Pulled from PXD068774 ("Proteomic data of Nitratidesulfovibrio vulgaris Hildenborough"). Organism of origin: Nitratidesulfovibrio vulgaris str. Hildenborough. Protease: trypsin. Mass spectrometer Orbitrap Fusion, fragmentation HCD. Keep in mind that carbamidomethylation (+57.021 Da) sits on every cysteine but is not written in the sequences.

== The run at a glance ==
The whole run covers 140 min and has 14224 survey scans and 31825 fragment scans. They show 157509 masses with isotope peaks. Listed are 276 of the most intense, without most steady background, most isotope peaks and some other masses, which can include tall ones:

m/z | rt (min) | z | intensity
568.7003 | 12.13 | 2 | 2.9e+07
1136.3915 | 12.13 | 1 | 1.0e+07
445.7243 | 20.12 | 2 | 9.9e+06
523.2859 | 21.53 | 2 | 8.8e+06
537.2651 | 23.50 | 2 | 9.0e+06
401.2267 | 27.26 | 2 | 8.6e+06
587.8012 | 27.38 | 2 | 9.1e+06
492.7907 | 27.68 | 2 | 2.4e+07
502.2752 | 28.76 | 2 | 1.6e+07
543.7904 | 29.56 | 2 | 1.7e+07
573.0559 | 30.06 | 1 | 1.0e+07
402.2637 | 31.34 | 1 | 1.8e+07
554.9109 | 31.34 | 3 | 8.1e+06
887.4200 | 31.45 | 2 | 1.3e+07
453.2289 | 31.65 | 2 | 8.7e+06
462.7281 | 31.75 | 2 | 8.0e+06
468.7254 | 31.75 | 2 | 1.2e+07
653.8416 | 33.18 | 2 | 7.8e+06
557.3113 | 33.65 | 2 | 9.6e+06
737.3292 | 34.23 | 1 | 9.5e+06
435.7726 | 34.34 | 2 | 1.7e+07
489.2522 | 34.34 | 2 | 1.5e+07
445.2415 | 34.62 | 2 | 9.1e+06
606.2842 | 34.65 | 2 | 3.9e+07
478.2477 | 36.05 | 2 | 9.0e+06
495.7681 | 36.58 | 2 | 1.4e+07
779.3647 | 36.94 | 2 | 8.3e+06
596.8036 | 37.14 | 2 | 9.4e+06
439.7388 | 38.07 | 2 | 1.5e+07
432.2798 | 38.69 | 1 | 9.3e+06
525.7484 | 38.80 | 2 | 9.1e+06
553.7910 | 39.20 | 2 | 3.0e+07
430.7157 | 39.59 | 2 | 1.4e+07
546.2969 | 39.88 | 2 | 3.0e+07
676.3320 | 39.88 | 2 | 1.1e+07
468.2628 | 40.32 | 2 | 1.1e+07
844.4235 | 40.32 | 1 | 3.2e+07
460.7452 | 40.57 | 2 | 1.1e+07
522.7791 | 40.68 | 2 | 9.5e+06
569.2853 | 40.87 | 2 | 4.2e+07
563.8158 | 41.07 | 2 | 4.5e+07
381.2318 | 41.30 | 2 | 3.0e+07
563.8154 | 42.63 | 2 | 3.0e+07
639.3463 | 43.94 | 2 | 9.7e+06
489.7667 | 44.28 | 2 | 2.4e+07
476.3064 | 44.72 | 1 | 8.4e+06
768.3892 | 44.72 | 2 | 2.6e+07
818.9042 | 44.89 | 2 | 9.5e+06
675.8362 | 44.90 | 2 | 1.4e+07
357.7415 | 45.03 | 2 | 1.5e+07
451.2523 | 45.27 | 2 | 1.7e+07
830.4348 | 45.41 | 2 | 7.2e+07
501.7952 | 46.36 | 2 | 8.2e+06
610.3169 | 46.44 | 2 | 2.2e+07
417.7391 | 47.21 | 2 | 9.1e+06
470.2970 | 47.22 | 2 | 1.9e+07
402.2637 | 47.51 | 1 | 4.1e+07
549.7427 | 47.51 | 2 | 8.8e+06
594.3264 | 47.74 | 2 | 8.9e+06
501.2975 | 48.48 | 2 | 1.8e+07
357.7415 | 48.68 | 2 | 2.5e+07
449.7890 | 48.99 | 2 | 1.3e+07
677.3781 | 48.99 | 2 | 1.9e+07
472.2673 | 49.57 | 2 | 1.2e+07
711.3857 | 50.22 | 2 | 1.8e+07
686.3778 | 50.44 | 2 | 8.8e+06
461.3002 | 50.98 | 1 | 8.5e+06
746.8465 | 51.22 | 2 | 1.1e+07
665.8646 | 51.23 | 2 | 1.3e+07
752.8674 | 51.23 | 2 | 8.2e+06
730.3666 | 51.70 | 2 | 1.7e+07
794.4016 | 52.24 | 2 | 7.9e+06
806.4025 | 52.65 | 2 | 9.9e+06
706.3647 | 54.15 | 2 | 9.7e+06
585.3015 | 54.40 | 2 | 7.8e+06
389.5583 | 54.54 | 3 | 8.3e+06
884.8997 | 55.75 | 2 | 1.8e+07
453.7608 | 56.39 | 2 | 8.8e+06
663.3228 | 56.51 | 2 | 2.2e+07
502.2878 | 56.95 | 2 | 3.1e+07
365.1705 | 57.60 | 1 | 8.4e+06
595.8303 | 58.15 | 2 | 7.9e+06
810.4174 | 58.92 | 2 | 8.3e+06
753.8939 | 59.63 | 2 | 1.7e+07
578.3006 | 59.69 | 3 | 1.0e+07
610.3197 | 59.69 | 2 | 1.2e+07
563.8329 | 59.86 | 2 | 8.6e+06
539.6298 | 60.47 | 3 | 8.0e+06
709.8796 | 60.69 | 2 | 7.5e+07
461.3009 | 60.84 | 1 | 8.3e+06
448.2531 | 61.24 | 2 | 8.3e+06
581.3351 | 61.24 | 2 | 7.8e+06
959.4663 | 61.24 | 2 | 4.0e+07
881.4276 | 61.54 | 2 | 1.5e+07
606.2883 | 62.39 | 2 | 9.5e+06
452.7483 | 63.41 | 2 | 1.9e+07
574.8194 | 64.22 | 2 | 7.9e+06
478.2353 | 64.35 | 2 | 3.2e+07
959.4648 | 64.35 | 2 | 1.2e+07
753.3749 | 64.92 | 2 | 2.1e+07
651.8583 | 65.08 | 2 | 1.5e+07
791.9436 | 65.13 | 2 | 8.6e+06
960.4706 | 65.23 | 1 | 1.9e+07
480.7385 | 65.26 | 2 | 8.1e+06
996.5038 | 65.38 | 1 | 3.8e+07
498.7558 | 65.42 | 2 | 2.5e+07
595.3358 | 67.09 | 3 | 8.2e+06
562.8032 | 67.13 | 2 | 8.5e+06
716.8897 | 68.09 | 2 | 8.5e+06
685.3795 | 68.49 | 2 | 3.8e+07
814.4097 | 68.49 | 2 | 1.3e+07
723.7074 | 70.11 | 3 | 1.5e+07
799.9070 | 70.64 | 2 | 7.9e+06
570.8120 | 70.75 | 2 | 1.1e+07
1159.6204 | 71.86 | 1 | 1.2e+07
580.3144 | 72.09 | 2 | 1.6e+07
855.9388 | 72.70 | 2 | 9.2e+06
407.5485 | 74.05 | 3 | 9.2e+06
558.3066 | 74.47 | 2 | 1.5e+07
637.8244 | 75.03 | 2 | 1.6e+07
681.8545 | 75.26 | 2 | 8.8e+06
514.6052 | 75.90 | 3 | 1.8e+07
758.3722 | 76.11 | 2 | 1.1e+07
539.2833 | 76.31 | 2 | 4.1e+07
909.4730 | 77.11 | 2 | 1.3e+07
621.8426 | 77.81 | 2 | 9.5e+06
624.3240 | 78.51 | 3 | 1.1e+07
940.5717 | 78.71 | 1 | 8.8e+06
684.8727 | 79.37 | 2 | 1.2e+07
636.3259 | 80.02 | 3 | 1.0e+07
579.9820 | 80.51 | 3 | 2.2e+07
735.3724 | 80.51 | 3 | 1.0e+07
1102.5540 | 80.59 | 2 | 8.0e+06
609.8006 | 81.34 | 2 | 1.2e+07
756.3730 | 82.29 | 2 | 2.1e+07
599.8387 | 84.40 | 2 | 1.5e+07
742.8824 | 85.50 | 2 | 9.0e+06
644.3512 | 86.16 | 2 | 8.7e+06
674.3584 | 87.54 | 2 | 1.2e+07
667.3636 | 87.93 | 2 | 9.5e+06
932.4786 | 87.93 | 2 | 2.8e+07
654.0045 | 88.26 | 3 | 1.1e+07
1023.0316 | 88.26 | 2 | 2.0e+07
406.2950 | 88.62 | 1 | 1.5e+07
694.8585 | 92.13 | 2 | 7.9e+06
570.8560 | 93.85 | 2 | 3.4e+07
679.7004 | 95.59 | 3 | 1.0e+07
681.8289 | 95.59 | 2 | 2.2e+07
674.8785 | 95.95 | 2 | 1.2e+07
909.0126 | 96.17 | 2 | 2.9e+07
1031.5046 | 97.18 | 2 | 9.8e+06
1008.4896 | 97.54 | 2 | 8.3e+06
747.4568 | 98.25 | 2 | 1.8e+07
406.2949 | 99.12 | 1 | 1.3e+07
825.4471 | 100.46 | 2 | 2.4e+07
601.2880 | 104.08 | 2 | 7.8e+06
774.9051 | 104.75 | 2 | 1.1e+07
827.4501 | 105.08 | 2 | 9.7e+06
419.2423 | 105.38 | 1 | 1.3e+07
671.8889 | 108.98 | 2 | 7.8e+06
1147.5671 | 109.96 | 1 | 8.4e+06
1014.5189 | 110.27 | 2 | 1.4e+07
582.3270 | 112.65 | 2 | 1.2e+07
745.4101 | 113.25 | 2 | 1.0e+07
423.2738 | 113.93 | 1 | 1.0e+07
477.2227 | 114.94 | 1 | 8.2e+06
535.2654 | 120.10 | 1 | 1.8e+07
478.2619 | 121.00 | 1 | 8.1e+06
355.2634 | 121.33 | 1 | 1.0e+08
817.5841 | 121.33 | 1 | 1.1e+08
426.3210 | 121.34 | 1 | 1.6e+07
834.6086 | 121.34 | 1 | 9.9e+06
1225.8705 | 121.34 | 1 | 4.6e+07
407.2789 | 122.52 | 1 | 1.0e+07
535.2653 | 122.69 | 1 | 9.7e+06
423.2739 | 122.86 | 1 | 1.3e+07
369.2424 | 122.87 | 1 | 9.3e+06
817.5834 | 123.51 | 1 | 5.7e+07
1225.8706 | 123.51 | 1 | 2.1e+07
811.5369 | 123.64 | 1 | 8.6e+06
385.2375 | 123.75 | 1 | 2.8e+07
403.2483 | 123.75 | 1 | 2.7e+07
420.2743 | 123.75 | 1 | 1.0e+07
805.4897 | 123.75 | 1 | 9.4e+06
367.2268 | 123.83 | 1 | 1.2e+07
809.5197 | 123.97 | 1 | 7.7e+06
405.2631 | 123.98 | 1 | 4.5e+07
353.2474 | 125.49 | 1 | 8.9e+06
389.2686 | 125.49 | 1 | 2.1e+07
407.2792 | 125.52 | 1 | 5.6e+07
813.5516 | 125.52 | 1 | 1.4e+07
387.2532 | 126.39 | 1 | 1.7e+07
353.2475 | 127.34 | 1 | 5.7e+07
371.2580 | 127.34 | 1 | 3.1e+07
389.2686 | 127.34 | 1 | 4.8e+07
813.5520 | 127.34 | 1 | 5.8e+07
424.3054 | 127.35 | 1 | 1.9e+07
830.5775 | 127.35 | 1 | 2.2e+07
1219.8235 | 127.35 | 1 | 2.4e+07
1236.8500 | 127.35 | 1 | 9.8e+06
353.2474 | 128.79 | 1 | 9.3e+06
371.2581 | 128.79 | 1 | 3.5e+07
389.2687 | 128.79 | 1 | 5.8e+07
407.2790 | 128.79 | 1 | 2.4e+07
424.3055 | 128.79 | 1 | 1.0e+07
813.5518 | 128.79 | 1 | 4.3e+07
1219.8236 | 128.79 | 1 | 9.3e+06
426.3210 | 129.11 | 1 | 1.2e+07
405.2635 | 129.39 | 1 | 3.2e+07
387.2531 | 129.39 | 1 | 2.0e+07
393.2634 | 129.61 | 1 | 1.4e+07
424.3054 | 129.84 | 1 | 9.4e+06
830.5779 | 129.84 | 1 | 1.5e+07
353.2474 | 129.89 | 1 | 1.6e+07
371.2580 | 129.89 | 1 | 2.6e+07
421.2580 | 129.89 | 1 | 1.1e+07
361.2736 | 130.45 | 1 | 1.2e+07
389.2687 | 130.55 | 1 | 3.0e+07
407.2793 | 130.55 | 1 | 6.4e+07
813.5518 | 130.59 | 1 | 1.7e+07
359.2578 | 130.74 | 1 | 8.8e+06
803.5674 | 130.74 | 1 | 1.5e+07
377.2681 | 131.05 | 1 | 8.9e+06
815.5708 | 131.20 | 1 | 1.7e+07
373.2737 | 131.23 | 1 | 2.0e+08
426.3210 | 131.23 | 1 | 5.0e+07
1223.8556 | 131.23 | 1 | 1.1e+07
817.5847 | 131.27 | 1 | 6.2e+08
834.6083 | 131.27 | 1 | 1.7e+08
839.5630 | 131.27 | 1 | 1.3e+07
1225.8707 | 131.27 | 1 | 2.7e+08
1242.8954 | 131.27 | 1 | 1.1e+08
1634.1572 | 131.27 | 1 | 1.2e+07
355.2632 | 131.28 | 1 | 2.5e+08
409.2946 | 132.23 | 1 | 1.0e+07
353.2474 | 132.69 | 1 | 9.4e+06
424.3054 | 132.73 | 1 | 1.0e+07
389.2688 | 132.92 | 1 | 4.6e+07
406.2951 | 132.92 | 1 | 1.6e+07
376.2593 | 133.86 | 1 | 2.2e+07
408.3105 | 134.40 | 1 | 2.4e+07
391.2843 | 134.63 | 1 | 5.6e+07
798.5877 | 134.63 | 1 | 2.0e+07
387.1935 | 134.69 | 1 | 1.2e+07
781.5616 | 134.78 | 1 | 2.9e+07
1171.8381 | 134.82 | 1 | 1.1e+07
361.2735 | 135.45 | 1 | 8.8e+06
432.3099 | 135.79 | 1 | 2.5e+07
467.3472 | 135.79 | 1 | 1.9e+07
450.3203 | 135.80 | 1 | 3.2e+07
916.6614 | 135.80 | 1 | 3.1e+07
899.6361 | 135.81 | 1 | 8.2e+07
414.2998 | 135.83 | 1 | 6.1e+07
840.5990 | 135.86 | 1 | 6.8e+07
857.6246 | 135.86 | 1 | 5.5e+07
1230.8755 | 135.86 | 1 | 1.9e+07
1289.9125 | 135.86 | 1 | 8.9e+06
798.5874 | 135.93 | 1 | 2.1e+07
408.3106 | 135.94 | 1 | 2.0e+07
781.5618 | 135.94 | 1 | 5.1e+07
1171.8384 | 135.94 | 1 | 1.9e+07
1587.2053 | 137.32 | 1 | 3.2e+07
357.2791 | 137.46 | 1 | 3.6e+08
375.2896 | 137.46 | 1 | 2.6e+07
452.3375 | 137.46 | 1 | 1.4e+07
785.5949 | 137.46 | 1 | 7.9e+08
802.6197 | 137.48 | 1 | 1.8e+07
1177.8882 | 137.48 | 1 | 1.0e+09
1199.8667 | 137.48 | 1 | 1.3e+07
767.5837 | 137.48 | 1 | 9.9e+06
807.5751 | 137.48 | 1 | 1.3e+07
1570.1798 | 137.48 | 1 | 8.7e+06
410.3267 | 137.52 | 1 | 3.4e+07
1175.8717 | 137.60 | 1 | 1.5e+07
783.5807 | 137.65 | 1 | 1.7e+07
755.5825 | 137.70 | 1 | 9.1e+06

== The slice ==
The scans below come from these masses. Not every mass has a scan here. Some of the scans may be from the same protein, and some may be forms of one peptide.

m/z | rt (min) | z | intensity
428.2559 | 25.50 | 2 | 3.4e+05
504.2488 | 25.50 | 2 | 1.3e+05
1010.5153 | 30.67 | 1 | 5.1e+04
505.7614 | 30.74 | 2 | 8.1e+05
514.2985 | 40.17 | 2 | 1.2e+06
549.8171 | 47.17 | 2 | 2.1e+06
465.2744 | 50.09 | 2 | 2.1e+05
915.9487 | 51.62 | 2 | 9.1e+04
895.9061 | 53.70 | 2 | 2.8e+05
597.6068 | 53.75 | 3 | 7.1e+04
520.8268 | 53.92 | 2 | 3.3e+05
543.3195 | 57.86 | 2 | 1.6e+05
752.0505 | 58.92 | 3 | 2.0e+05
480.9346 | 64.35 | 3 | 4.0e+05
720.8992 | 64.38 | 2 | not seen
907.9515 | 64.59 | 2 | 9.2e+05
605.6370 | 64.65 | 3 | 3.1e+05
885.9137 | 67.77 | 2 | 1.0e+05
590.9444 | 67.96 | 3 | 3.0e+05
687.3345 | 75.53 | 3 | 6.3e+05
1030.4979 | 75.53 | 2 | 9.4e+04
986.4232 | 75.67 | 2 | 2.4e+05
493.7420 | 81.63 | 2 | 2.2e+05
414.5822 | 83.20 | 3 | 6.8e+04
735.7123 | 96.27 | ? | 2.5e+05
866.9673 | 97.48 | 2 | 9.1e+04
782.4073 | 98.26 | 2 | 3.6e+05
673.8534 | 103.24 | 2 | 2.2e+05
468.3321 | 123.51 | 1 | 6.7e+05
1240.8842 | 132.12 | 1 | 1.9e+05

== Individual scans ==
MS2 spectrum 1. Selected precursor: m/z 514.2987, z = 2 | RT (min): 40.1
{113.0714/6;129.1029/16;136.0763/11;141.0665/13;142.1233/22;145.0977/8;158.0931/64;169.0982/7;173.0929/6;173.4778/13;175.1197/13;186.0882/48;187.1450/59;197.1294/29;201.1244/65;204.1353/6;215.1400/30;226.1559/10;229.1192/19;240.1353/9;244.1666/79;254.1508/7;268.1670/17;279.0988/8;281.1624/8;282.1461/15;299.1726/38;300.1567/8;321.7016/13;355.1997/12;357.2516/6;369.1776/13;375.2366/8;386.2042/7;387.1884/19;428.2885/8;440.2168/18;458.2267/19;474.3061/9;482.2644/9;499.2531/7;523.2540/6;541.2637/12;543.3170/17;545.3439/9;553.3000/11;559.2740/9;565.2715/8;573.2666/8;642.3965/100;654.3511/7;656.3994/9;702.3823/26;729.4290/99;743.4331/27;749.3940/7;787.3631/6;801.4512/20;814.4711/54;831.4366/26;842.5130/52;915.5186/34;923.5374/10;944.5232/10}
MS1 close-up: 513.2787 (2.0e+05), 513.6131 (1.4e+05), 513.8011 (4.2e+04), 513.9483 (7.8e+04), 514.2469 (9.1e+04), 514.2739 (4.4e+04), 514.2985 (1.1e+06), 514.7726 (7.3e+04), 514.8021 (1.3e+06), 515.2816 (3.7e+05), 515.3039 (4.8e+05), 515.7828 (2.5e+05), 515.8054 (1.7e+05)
Peptide call: NALSPAVISR (99%)
Labelled peaks: a2 (158.0931) | y1 (175.1197) | b2 (186.0882) | internal-PAV (268.1670) | b3-H2O (281.1624) | b3-NH3 (282.1461) | b3 (299.1726) | y6++ (321.7016) | internal-SPAV (355.1997) | b4-NH3 (369.1776) | y3 (375.2366) | b4 (386.2042) | y4 (474.3061) | y5 (545.3439) | y6 (642.3965) | y7 (729.4290) | y8 (842.5130)
Probably co-isolated: ITASIDAIPK [z=2] - b2 (215.1400) | y2 (244.1666) | y3 (357.2516) | y4 (428.2885) | y5 (543.3170) | y6 (656.3994) | y7 (743.4331) | y8 (814.4711) | y9 (915.5186)

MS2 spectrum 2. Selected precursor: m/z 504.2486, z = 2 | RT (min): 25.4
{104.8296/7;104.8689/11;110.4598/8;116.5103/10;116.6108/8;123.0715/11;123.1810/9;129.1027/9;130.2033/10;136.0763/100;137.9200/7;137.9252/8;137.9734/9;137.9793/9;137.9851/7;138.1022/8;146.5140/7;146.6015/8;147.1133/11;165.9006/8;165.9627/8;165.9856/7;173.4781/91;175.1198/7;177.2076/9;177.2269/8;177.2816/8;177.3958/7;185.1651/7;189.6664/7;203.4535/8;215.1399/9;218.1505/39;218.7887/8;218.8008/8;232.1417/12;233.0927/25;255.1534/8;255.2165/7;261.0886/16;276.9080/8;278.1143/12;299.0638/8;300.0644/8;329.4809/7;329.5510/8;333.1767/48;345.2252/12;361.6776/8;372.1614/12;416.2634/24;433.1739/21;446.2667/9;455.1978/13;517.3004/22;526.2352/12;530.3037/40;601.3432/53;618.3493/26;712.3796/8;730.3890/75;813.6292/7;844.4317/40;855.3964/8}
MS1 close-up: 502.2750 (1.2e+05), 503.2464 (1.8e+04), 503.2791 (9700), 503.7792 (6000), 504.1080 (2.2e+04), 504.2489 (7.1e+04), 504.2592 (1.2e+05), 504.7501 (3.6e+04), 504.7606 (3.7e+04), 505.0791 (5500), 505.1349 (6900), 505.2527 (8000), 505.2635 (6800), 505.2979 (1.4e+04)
Peptide call: YNEANAIGR (99%)
Labelled peaks: imm(Y) (136.0763) | y1 (175.1198) | y2 (232.1417) | b2-NH3 (261.0886) | b2 (278.1143) | y3 (345.2252) | y4 (416.2634) | y5 (530.3037) | y6 (601.3432) | y7-H2O (712.3796) | y7 (730.3890) | y8 (844.4317)

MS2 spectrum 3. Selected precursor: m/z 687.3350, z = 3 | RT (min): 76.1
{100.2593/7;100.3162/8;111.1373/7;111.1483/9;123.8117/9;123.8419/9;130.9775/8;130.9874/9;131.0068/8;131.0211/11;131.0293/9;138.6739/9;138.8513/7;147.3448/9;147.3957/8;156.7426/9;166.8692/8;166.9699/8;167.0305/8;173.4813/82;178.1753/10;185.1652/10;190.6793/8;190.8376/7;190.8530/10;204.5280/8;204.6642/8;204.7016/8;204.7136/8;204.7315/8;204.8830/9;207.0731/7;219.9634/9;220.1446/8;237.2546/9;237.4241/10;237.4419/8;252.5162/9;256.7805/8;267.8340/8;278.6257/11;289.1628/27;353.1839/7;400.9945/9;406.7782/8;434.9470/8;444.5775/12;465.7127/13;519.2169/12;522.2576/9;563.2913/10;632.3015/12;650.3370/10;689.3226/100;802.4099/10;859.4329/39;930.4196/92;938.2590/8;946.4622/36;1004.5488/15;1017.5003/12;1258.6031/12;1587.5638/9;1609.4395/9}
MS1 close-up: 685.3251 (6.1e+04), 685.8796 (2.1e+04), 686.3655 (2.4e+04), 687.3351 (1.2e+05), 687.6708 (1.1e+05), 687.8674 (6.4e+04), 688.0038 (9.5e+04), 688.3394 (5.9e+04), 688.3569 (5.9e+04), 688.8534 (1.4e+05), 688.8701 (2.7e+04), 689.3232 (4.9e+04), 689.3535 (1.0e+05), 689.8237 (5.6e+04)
Peptide call: LREASDEELASGLGIDDNR (99%)
Labelled peaks: y2 (289.1628) | b8++ (465.7127) | y4 (519.2169) | b9++ (522.2576) | y5 (632.3015) | y6 (689.3226) | y7 (802.4099) | y8 (859.4329) | b8 (930.4196) | y9 (946.4622) | y10 (1017.5003) | b12 (1258.6031)

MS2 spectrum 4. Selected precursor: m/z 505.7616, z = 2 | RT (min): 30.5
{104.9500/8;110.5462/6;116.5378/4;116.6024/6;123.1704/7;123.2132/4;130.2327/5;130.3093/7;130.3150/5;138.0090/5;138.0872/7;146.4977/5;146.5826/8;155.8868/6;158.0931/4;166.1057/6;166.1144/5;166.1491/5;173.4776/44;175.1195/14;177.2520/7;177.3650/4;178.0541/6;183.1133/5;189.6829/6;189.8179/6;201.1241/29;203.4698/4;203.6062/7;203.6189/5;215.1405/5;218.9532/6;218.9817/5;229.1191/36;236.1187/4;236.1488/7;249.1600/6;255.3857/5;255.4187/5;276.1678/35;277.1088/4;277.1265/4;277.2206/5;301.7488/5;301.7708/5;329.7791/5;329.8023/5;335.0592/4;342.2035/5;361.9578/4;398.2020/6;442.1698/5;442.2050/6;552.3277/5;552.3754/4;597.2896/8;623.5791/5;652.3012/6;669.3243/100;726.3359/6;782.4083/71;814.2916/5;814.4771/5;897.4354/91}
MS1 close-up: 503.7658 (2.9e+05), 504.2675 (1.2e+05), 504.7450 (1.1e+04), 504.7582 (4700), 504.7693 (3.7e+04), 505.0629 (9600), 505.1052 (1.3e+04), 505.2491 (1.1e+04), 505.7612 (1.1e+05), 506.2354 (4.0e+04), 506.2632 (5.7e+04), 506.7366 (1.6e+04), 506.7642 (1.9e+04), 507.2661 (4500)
Peptide call: IDIYTETR (98%)
Labelled peaks: y1-NH3 (158.0931) | y1 (175.1195) | a2 (201.1241) | b2 (229.1191) | y2 (276.1678) | b3 (342.2035) | y5-NH3 (652.3012) | y5 (669.3243) | y6 (782.4083) | y7 (897.4354)

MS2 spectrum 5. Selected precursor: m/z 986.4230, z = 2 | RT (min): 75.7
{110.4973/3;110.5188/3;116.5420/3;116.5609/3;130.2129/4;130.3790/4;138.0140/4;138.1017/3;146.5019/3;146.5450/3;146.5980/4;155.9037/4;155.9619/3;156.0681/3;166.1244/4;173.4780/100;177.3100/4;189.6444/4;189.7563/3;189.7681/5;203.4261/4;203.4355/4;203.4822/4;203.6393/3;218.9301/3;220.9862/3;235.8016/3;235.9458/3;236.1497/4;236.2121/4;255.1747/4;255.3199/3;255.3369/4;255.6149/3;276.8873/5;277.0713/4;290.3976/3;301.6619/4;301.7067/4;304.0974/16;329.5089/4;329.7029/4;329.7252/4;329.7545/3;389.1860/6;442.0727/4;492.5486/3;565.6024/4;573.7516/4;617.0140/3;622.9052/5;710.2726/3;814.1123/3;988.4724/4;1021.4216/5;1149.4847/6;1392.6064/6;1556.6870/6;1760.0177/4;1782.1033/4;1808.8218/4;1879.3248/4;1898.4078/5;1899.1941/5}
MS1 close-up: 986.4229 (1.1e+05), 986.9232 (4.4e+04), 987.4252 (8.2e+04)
Peptide call: MDGIYGSVQADSEEWER (90%)
Labelled peaks: b3 (304.0974) | y8 (1021.4216) | y9 (1149.4847) | y12 (1392.6064)

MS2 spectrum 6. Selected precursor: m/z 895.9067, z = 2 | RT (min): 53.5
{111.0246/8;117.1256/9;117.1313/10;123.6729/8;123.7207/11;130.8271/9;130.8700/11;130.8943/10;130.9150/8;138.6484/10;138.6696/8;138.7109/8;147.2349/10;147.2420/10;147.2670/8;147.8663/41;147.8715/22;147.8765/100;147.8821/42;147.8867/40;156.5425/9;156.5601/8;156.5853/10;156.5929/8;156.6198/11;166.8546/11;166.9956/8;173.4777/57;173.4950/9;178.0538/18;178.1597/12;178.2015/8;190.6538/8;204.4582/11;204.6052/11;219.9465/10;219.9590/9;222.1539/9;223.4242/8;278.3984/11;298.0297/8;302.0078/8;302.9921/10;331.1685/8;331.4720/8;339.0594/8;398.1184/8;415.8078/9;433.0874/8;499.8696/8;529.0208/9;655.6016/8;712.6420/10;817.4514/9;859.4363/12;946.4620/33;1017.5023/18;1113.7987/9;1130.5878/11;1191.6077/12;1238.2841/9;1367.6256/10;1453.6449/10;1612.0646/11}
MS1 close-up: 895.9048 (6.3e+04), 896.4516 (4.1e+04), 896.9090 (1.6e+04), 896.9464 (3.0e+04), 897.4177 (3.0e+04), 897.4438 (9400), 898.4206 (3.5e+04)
Compared with scan 3, the neutral mass is about 269.18 Da lighter. Recurring here: that scan's y8, y9 and y10.
Peptide call: EASDEELASGLGIDDNR (90%)
Labelled peaks: y8 (859.4363) | y9 (946.4620) | y10 (1017.5023) | y11 (1130.5878)

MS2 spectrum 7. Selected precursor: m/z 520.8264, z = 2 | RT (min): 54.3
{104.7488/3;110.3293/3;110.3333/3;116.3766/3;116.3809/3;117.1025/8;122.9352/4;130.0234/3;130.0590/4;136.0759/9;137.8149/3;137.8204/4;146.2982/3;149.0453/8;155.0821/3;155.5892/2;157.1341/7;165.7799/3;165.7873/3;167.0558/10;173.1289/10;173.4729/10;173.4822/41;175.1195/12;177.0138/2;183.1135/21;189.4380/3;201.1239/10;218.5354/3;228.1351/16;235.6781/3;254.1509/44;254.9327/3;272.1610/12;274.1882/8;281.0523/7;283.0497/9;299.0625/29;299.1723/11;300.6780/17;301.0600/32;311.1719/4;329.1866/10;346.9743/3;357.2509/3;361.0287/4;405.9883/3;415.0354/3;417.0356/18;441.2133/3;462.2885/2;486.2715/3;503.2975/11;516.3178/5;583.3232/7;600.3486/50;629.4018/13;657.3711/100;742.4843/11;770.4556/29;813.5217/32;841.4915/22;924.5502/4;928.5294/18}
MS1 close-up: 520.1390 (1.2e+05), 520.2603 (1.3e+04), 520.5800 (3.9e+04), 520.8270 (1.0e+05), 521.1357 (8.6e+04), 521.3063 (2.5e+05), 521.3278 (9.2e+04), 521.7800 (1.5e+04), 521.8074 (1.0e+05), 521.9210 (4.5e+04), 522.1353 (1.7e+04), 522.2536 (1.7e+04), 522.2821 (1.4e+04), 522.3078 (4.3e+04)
Peptide call: VQAIIIEVR (99%)
Labelled peaks: y1 (175.1195) | b2 (228.1351) | y2 (274.1882) | b3 (299.1723) | y8-H2O++ (462.2885) | y4 (516.3178) | y5 (629.4018) | y6 (742.4843) | y7 (813.5217) | y8-NH3 (924.5502)
Probably co-isolated: LSALGPGGLTR [z=2] - b2 (201.1239) | b3 (272.1610) | y5 (503.2975) | y6 (600.3486) | y7 (657.3711) | y8 (770.4556) | y9 (841.4915) | y10 (928.5294)

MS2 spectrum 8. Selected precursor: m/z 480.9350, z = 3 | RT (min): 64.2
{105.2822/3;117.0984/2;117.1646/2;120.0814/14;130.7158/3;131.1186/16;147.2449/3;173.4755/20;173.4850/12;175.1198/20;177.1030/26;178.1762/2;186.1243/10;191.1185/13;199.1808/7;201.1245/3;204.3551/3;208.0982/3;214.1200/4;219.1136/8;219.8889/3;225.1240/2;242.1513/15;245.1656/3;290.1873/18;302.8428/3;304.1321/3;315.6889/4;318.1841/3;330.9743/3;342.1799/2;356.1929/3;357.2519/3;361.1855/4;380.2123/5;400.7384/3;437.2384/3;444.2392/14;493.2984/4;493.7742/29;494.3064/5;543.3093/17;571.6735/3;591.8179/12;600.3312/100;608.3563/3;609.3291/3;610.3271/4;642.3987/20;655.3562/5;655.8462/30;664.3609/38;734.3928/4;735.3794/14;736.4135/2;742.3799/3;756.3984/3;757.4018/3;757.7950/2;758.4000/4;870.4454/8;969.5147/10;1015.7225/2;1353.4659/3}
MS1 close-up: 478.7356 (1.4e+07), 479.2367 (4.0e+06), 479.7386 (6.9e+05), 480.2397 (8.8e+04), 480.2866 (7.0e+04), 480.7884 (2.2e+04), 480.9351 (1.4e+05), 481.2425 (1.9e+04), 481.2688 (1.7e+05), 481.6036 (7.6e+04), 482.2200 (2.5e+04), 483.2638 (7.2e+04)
Peptide call: IQNVVQELRGER (99%)
Labelled peaks: y1 (175.1198) | internal-NV-CO (186.1243) | internal-NV (214.1200) | b2-NH3 (225.1240) | b2 (242.1513) | y5++ (315.6889) | internal-QNV (342.1799) | b3 (356.1929) | y3 (361.1855) | y6++ (380.2123) | y7++ (444.2392) | y8++ (493.7742) | y9++ (543.3093) | y10-NH3++ (591.8179) | y10++ (600.3312) | y11-H2O++ (655.3562) | y11-NH3++ (655.8462) | y11++ (664.3609) | y7-NH3 (870.4454) | y8-NH3 (969.5147)
Probably co-isolated: AFVEEEGAGGHPIK [z=3] - b2 (219.1136) | b3 (318.1841) | y3 (357.2519) | y6 (608.3563) | y8 (736.4135)

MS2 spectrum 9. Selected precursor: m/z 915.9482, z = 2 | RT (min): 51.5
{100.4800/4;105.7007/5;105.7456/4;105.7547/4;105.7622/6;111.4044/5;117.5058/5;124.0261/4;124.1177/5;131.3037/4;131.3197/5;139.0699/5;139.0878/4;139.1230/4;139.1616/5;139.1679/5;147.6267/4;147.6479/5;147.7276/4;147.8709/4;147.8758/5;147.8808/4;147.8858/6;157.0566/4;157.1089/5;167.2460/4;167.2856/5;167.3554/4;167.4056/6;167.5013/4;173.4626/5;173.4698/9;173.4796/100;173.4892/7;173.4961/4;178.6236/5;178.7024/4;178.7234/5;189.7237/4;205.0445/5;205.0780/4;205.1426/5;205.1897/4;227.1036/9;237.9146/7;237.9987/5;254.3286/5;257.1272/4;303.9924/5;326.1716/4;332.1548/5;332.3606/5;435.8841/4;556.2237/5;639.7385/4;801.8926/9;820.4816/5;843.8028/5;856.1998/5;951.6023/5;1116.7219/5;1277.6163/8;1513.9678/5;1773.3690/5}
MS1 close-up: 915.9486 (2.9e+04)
Peptide call: EVPEVDDGTVQIM(+15.99)GVAR (60%)
Labelled peaks: y1-H2O (157.1089) | b3 (326.1716) | y15++ (801.8926) | y12 (1277.6163)

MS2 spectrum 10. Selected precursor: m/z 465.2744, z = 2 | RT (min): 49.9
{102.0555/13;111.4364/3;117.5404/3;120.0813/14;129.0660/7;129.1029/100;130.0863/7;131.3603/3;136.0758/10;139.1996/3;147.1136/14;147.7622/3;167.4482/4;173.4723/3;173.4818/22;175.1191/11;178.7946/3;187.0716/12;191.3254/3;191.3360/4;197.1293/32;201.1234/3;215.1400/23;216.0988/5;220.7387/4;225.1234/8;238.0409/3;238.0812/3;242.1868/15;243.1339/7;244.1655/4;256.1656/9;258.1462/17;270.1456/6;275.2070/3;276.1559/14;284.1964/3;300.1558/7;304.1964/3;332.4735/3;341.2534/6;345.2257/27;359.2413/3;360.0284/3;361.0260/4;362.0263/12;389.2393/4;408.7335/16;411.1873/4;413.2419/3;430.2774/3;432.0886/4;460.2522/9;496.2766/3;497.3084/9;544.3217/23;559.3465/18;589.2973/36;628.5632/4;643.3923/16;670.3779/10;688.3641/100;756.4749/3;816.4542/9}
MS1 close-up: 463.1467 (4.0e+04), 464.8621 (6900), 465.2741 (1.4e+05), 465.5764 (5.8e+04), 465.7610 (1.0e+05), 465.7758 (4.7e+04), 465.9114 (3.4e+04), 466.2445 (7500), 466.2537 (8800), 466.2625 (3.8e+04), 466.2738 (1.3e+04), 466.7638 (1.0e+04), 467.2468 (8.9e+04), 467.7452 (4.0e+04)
Peptide call: LKVEDLGR (99%)
Labelled peaks: imm(E) (102.0555) | y1 (175.1191) | b2 (242.1868) | b3 (341.2534) | y3 (345.2257) | y7++ (408.7335) | y4 (460.2522) | y5 (589.2973) | y6 (688.3641) | y7 (816.4542)

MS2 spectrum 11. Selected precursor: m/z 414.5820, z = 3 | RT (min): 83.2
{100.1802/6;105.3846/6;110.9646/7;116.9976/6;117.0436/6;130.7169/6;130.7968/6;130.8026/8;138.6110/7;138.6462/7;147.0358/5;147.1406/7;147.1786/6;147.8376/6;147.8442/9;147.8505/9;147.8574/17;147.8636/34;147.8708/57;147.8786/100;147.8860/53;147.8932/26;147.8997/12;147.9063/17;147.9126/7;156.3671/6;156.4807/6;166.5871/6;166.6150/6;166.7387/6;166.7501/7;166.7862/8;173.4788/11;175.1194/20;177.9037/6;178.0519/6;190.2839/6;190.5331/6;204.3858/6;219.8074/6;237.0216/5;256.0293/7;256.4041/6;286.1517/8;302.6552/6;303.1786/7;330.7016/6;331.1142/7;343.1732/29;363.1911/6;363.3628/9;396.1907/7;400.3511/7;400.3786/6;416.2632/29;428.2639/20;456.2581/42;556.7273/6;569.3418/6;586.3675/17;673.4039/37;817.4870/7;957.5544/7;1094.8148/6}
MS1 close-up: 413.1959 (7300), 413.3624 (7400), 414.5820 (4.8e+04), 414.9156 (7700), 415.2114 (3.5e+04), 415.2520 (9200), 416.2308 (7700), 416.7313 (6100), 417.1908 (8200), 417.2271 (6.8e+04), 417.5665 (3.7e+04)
Peptide call: RGEIISGIIQR (99%)
Labelled peaks: y1 (175.1194) | y2-NH3 (286.1517) | y2 (303.1786) | b3 (343.1732) | y3 (416.2632) | a4 (428.2639) | b4 (456.2581) | b5 (569.3418) | y5 (586.3675) | y6 (673.4039)

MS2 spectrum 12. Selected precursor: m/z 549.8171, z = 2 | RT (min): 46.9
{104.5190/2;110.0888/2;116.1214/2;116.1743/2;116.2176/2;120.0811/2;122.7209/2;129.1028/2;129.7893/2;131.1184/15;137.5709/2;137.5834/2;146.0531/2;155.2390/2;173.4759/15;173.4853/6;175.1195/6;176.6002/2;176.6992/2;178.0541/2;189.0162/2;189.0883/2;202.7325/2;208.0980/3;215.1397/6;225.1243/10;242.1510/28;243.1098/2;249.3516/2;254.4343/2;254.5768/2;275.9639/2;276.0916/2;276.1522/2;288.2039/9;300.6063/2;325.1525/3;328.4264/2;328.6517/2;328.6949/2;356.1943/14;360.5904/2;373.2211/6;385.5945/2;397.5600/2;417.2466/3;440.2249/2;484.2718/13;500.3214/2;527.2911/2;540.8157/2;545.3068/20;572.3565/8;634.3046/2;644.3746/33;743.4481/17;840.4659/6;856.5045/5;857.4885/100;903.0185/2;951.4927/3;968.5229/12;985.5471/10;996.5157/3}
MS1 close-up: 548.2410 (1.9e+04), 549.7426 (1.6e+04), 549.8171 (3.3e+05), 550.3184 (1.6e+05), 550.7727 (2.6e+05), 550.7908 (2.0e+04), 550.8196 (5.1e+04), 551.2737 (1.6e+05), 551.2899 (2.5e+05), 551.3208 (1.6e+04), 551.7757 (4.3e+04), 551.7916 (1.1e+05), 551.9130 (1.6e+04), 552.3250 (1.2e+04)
Against scan 8, the neutral mass is about 342.16 Da lighter. Recurring here: that scan's b2, b3 and y1.
Peptide call: IQNVVQELR (99%)
Labelled peaks: y1 (175.1195) | b2-NH3 (225.1243) | b2 (242.1510) | internal-QN (243.1098) | y2 (288.2039) | b3 (356.1943) | y3 (417.2466) | y8-H2O++ (484.2718) | y4-H2O (527.2911) | prec-H2O++ (540.8157) | y4 (545.3068) | y5 (644.3746) | y6 (743.4481) | y7-NH3 (840.4659) | y7 (857.4885) | y8-NH3 (968.5229) | y8 (985.5471)

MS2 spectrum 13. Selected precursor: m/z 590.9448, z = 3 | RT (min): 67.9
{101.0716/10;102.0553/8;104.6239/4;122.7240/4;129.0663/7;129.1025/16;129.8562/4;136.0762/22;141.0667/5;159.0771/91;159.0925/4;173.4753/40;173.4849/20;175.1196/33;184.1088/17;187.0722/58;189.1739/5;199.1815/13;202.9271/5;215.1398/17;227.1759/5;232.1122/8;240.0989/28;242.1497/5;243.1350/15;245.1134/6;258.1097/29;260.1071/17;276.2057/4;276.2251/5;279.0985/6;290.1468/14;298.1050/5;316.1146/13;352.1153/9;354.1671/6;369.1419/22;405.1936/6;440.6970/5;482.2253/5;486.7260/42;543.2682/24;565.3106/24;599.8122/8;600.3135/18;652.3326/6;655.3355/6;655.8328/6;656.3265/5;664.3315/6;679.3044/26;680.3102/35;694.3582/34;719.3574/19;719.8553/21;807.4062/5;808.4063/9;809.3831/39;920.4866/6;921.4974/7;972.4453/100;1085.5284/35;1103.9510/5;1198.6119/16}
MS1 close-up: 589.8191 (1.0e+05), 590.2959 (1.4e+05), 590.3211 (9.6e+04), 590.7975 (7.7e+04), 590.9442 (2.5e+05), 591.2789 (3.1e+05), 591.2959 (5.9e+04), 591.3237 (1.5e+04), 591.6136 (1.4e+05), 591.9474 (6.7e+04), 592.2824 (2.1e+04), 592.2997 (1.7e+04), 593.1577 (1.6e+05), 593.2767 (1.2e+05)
Peptide call: DAEQELIYDEFKDR (99%)
Labelled peaks: imm(Q) (101.0716) | imm(E) (102.0553) | imm(Y) (136.0762) | a2 (159.0771) | y1 (175.1196) | b2 (187.0722) | internal-LI-CO (199.1815) | internal-EL-CO (215.1398) | internal-LI (227.1759) | internal-EQ-H2O (240.0989) | internal-EL (243.1350) | internal-EQ (258.1097) | internal-YD (279.0985) | y2 (290.1468) | b3-H2O (298.1050) | b3 (316.1146) | y6++ (405.1936) | y7++ (486.7260) | y8++ (543.2682) | y4 (565.3106) | y9++ (599.8122) | y10++ (664.3315) | y5 (694.3582) | y11-H2O++ (719.3574) | y11-H2O++ isotope (719.8553) | y6 (809.3831) | y7 (972.4453) | y8 (1085.5284) | y9 (1198.6119)

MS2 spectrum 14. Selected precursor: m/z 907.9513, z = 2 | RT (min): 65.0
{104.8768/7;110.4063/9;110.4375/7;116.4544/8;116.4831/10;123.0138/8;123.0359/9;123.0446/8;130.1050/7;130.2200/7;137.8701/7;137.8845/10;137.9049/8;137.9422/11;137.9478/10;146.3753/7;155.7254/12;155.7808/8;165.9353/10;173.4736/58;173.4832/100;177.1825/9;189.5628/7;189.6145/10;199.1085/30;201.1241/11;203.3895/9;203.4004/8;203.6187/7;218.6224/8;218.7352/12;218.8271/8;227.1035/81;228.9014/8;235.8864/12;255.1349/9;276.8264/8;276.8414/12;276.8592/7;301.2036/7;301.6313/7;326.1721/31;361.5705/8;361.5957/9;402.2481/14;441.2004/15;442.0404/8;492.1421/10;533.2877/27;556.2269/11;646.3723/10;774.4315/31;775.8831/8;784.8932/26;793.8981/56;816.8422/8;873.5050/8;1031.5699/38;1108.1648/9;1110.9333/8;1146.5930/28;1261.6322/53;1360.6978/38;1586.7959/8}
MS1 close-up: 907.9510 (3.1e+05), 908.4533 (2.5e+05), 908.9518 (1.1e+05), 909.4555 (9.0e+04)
Peptide call: EVPEVDDGTVQIMGVAR (99%)
Labelled peaks: a2 (201.1241) | b3 (326.1721) | y4 (402.2481) | internal-PEVD (441.2004) | y5 (533.2877) | internal-PEVDD (556.2269) | y6 (646.3723) | y7 (774.4315) | y15-H2O++ (784.8932) | y15++ (793.8981) | y8 (873.5050) | y10 (1031.5699) | y11 (1146.5930) | y12 (1261.6322) | y13 (1360.6978) | y15 (1586.7959)

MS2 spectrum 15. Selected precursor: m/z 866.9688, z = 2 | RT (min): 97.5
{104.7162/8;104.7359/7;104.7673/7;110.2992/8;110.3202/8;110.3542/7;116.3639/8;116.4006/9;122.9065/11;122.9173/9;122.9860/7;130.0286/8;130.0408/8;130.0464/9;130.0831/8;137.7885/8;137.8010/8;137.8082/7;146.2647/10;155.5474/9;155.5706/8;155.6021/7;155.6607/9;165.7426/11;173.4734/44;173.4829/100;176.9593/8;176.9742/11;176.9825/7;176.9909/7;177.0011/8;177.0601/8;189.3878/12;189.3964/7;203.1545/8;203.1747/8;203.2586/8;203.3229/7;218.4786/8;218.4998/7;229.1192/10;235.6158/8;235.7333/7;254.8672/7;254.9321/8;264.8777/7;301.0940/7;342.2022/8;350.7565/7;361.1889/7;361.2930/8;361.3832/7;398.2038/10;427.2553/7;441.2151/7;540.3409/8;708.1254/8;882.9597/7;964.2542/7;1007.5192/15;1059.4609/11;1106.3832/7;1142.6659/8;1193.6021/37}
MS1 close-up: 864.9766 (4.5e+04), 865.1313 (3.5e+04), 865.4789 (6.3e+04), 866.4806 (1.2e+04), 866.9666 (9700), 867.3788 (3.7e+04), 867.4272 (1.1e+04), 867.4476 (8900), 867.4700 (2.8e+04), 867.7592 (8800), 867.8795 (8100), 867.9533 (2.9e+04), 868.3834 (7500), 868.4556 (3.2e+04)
Peptide call: IDIVVWSPEIATYAR (90%)
Labelled peaks: b2 (229.1192) | b3 (342.2022) | b5 (540.3409) | y9 (1007.5192) | y10 (1193.6021)

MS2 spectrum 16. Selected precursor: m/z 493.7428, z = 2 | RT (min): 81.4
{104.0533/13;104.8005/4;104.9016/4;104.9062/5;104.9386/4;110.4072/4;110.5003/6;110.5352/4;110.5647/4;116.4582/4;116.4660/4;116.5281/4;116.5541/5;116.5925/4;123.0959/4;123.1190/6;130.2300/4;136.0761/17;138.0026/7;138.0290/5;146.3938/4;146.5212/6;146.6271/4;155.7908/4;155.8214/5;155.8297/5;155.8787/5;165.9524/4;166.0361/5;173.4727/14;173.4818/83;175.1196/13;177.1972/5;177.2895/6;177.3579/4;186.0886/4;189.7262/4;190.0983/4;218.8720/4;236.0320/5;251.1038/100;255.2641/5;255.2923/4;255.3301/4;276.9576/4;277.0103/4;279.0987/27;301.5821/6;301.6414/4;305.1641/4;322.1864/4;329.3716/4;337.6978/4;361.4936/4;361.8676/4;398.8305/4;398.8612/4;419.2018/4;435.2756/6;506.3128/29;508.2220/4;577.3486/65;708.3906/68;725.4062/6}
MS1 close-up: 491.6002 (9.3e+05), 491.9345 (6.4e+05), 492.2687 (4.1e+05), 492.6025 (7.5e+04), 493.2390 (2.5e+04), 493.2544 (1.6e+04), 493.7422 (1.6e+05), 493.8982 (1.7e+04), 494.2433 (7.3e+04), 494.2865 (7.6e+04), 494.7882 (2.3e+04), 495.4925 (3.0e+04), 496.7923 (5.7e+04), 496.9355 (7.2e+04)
Peptide call: DYMAALFR (99%)
Labelled peaks: imm(M) (104.0533) | imm(Y) (136.0761) | y1 (175.1196) | a2 (251.1038) | b2 (279.0987) | y2-NH3 (305.1641) | y2 (322.1864) | y3 (435.2756) | y4 (506.3128) | y5 (577.3486) | y6 (708.3906)

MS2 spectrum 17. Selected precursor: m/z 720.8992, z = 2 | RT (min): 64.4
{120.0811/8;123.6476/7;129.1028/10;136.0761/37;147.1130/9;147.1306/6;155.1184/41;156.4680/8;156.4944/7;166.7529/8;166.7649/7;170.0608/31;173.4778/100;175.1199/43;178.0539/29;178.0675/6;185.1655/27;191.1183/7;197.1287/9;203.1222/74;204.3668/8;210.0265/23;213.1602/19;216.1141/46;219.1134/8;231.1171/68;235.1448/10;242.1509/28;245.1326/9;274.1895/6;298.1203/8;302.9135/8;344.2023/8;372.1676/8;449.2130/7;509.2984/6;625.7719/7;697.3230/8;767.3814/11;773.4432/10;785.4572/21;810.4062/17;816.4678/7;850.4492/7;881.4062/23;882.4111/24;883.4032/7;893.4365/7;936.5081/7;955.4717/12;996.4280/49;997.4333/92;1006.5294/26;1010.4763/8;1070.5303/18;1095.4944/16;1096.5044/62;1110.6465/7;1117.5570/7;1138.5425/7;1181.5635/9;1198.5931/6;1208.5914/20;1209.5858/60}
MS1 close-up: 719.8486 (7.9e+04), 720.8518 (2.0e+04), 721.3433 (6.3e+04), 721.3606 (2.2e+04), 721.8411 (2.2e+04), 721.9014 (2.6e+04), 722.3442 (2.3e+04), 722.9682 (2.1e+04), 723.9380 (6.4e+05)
Peptide call: IQNVVQELRGER (60%)
Labelled peaks: y1 (175.1199) | b2 (242.1509)
Probably co-isolated: VMLVDDEESFVR [z=2] - b2 (231.1171) | y2 (274.1895) | b3 (344.2023) | y7 (881.4062) | y8 (996.4280) | y9 (1095.4944)

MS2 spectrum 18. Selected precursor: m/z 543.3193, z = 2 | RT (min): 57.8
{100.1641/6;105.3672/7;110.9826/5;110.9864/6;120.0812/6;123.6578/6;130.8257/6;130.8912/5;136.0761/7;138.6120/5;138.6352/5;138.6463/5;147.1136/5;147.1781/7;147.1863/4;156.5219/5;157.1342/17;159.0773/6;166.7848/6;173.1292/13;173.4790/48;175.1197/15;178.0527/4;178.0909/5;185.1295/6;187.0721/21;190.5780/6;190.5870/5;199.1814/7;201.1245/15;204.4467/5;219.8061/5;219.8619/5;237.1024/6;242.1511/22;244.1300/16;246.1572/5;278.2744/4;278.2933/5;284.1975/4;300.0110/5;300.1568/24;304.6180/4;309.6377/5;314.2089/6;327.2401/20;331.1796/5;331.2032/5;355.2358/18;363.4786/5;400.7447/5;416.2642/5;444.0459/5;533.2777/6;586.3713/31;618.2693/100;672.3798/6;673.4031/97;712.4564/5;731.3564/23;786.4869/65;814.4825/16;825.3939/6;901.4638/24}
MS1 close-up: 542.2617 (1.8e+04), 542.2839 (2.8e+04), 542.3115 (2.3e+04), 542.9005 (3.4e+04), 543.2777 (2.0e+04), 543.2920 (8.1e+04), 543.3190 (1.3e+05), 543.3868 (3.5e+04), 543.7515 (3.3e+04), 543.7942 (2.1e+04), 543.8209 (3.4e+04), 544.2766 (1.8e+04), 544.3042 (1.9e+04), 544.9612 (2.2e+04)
Relative to scan 11, the neutral mass is about 156.10 Da lighter. Recurring here: that scan's y1, y3, y5 and y6. Moved by the same mass: scan 11's b3 to 187.0721 (b2 here), b4 to 300.1568 (b3 here).
Peptide call: GEIISGIIQR (95%)
Labelled peaks: a2 (159.0773) | y1 (175.1197) | b2 (187.0721) | internal-GII (284.1975) | b3 (300.1568) | internal-IIS (314.2089) | y3 (416.2642) | y5 (586.3713) | y6 (673.4031) | y7 (786.4869)
Probably co-isolated: ALGIIPGECR [z=2] - b2 (185.1295) | b3 (242.1511) | b4 (355.2358) | y5 (618.2693) | y6 (731.3564) | y8 (901.4638)

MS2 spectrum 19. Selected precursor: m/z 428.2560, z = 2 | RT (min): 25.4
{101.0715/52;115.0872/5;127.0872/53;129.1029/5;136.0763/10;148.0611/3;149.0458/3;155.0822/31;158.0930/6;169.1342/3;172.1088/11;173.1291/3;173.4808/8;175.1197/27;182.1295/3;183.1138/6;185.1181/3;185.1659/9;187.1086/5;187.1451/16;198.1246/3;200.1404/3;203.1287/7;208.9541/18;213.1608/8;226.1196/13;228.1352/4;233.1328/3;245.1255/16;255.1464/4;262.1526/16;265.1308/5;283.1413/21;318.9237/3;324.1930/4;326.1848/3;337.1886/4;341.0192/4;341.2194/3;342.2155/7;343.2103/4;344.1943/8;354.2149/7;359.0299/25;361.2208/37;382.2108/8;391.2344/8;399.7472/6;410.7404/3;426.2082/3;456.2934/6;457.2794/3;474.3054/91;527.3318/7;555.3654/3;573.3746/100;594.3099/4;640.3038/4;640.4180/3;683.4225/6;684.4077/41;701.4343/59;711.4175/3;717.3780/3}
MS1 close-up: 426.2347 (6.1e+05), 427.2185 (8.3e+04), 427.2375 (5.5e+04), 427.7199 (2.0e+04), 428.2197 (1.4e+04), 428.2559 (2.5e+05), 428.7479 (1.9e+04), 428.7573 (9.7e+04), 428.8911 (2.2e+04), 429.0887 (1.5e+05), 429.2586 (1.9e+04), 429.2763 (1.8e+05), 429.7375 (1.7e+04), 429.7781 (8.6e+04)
Peptide call: GPQVIVSR (99%)
Labelled peaks: imm(Q) (101.0715) | a2 (127.0872) | b2 (155.0822) | y1-NH3 (158.0930) | y1 (175.1197) | internal-VI-CO (185.1659) | internal-VS (187.1086) | internal-PQ-CO (198.1246) | internal-QV-CO (200.1404) | internal-VI (213.1608) | internal-PQ (226.1196) | internal-QV (228.1352) | y2-NH3 (245.1255) | a3 (255.1464) | y2 (262.1526) | b3-H2O (265.1308) | b3 (283.1413) | internal-QVI (341.2194) | y6-H2O++ (342.2155) | y3-H2O (343.2103) | y3-NH3 (344.1943) | a4 (354.2149) | y3 (361.2208) | b4 (382.2108) | y7-NH3++ (391.2344) | y7++ (399.7472) | y4-H2O (456.2934) | y4-NH3 (457.2794) | y4 (474.3054) | y5-H2O (555.3654) | y5 (573.3746) | y6-H2O (683.4225) | y6-NH3 (684.4077) | y6 (701.4343)

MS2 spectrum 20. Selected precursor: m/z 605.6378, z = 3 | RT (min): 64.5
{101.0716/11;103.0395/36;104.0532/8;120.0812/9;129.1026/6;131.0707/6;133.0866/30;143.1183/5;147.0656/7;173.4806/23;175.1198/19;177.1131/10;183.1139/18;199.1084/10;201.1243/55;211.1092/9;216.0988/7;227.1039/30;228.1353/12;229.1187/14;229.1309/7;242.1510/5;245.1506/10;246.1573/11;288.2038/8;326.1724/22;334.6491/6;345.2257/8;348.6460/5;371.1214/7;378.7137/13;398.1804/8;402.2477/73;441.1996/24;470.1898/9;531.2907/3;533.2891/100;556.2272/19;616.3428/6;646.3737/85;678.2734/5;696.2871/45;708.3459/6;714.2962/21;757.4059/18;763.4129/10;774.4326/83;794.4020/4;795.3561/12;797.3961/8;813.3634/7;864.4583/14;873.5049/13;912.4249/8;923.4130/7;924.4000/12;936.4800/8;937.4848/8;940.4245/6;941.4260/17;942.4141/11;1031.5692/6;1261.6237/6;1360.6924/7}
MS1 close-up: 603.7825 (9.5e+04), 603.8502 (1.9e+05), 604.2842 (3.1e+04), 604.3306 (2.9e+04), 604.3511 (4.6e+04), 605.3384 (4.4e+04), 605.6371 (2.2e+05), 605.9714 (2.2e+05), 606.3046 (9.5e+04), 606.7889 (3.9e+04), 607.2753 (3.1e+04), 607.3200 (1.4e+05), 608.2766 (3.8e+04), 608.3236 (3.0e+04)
The same neutral mass as scan 14, in a different charge state and at about the same time. Shared peaks include that scan's y4, y5, y6, y7, y8, y10, y12 and y13.
Peptide call: EVPEVDDGTVQIMGVAR (99%)
Labelled peaks: imm(Q) (101.0716) | imm(M) (104.0532) | y1 (175.1198) | internal-PE-CO (199.1084) | a2 (201.1243) | b2-H2O (211.1092) | internal-PE (227.1039) | internal-VQ (228.1353) | b2 (229.1187) | y2-NH3 (229.1309) | internal-QI (242.1510) | y2 (246.1573) | b3 (326.1724) | y3 (345.2257) | y4 (402.2477) | internal-PEVD (441.1996) | y5 (533.2891) | internal-PEVDD (556.2272) | y6 (646.3737) | y7-NH3 (757.4059) | y7 (774.4326) | y8 (873.5049) | b9-H2O (924.4000) | b9 (942.4141) | y10 (1031.5692) | y12 (1261.6237) | y13 (1360.6924)

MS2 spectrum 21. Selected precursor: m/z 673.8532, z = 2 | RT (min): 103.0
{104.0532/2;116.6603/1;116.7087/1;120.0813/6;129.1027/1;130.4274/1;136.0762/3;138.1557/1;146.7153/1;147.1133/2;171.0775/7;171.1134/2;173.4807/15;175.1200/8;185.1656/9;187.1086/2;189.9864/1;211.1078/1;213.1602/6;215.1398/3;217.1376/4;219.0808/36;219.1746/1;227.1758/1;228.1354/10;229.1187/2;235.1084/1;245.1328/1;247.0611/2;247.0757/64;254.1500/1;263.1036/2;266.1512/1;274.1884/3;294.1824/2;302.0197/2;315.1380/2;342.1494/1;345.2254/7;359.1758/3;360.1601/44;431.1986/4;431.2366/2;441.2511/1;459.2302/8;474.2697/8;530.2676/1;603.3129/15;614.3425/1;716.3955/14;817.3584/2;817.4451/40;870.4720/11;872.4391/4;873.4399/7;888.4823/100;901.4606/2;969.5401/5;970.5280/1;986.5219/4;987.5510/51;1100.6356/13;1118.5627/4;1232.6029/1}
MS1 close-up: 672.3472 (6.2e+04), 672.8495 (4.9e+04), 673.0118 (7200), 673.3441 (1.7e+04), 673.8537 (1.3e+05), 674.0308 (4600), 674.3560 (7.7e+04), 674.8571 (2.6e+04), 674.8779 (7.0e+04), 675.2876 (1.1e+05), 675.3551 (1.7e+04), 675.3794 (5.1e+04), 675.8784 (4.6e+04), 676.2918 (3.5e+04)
Peptide call: DMLVATLEEAVR (99%)
Labelled peaks: imm(M) (104.0532) | internal-VA (171.1134) | y1 (175.1200) | internal-LV-CO (185.1656) | internal-LV (213.1602) | internal-TL (215.1398) | internal-ML-CO (217.1376) | a2 (219.0808) | internal-ML (245.1328) | b2 (247.0757) | y2 (274.1884) | b3-H2O (342.1494) | y3 (345.2254) | b3 (360.1601) | a4 (431.2366) | b4 (459.2302) | y4 (474.2697) | b5 (530.2676) | y5 (603.3129) | y6 (716.3955) | y7 (817.4451) | y8-H2O (870.4720) | b8 (873.4399) | y8 (888.4823) | y9-H2O (969.5401) | y9-NH3 (970.5280) | y9 (987.5510) | y10 (1100.6356)

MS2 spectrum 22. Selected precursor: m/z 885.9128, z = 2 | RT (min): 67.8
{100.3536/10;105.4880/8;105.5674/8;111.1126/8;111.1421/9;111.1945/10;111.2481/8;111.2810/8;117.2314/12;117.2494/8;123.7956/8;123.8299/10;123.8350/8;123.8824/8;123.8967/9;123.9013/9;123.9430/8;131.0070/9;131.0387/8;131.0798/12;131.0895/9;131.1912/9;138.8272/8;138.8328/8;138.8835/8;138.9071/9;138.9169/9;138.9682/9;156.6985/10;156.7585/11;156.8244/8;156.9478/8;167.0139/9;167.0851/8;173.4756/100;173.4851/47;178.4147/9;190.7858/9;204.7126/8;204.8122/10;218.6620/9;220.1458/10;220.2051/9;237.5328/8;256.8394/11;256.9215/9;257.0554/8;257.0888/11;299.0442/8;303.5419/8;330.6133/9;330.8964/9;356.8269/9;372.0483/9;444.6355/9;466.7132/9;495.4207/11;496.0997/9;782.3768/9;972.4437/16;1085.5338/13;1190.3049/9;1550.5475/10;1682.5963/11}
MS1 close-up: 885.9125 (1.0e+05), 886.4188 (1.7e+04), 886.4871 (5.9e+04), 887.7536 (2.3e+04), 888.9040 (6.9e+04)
Peptide call: DAEQELIYDEFKDR (60%)
Labelled peaks: y7 (972.4437) | y8 (1085.5338)

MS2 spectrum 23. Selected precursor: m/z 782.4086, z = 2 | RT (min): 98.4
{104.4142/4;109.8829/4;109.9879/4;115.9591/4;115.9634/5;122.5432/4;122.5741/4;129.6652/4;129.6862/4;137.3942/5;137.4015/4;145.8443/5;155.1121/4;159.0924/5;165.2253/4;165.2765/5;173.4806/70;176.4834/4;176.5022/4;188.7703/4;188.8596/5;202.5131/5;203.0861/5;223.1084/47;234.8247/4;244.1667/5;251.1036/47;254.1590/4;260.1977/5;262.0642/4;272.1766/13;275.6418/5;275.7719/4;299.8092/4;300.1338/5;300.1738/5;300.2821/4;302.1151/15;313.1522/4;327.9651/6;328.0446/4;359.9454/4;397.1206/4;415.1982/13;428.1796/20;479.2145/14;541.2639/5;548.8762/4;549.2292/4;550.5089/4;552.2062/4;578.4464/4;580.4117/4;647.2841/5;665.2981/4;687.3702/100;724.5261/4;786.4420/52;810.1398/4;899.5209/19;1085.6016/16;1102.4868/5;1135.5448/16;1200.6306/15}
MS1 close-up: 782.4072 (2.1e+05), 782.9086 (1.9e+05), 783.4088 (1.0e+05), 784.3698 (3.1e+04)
Peptide call: SYIDWIVPNTDLK (99%)
Labelled peaks: imm(W) (159.0924) | a2 (223.1084) | b2 (251.1036) | y2 (260.1977) | internal-WI-CO (272.1766) | internal-WI (300.1738) | internal-DW (302.1151) | internal-PNT (313.1522) | internal-IDW (415.1982) | internal-PNTD (428.1796) | b4 (479.2145) | internal-PNTDL (541.2639) | b5-H2O (647.2841) | b5 (665.2981) | y6 (687.3702) | y7 (786.4420) | y8 (899.5209) | y9 (1085.6016) | y10 (1200.6306)

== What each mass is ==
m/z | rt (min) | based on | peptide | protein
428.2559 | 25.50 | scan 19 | GPQVIVSR | nusA
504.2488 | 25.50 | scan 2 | YNEANAIGR | nusA
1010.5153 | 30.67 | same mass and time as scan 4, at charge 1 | IDIYTETR | nusA
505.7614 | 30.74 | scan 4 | IDIYTETR | nusA
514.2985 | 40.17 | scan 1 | NALSPAVISR | nusA
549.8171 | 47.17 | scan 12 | IQNVVQELR | nusA
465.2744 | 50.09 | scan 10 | LKVEDLGR | nusA
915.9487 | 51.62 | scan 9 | EVPEVDDGTVQIM(+15.99)GVAR (uncertain) | nusA, if the peptide is right
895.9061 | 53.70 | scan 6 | EASDEELASGLGIDDNR | nusA
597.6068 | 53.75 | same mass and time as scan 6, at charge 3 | EASDEELASGLGIDDNR | nusA
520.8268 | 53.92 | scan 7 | VQAIIIEVR | nusA
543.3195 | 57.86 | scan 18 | GEIISGIIQR | nusA
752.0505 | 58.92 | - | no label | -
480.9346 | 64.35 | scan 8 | IQNVVQELRGER | nusA
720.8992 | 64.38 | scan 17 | IQNVVQELRGER (uncertain) | nusA, if the peptide is right
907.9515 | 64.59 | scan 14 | EVPEVDDGTVQIMGVAR | nusA
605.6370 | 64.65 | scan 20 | EVPEVDDGTVQIMGVAR | nusA
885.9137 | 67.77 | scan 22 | DAEQELIYDEFKDR (uncertain) | nusA, if the peptide is right
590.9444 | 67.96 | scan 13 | DAEQELIYDEFKDR | nusA
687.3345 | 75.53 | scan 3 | LREASDEELASGLGIDDNR | nusA
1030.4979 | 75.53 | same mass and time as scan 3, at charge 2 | LREASDEELASGLGIDDNR | nusA
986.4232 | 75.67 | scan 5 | MDGIYGSVQADSEEWER | Porin (Q72DY0)
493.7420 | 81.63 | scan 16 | DYMAALFR | nusA
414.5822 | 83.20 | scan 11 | RGEIISGIIQR | nusA
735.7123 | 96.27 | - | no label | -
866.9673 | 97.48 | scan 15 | IDIVVWSPEIATYAR | nusA
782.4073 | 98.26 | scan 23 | SYIDWIVPNTDLK | Porin (Q72DY0)
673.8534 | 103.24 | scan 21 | DMLVATLEEAVR | nusA
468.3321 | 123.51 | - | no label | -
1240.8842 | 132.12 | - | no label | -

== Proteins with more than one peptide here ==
- Scans 1, 2, 3, 4, 6, 7, 8, 10, 11, 12, 13, 14, 15, 16, 18, 19, 20 and 21: 17 peptides of Transcription termination/antitermination protein NusA (nusA, Q72EQ9). These scans cover residues 21-32, 101-108, 124-148, 182-190, 195-202, 206-213, 215-231, 262-298, 339-355 and 382-400 of its 428 residues. Scans 9, 17 and 22 may belong here too.
- Scans 5 and 23: 2 peptides of Porin (DVU_0799, Q72DY0). These scans cover residues 107-119 and 269-285 of its 466 residues.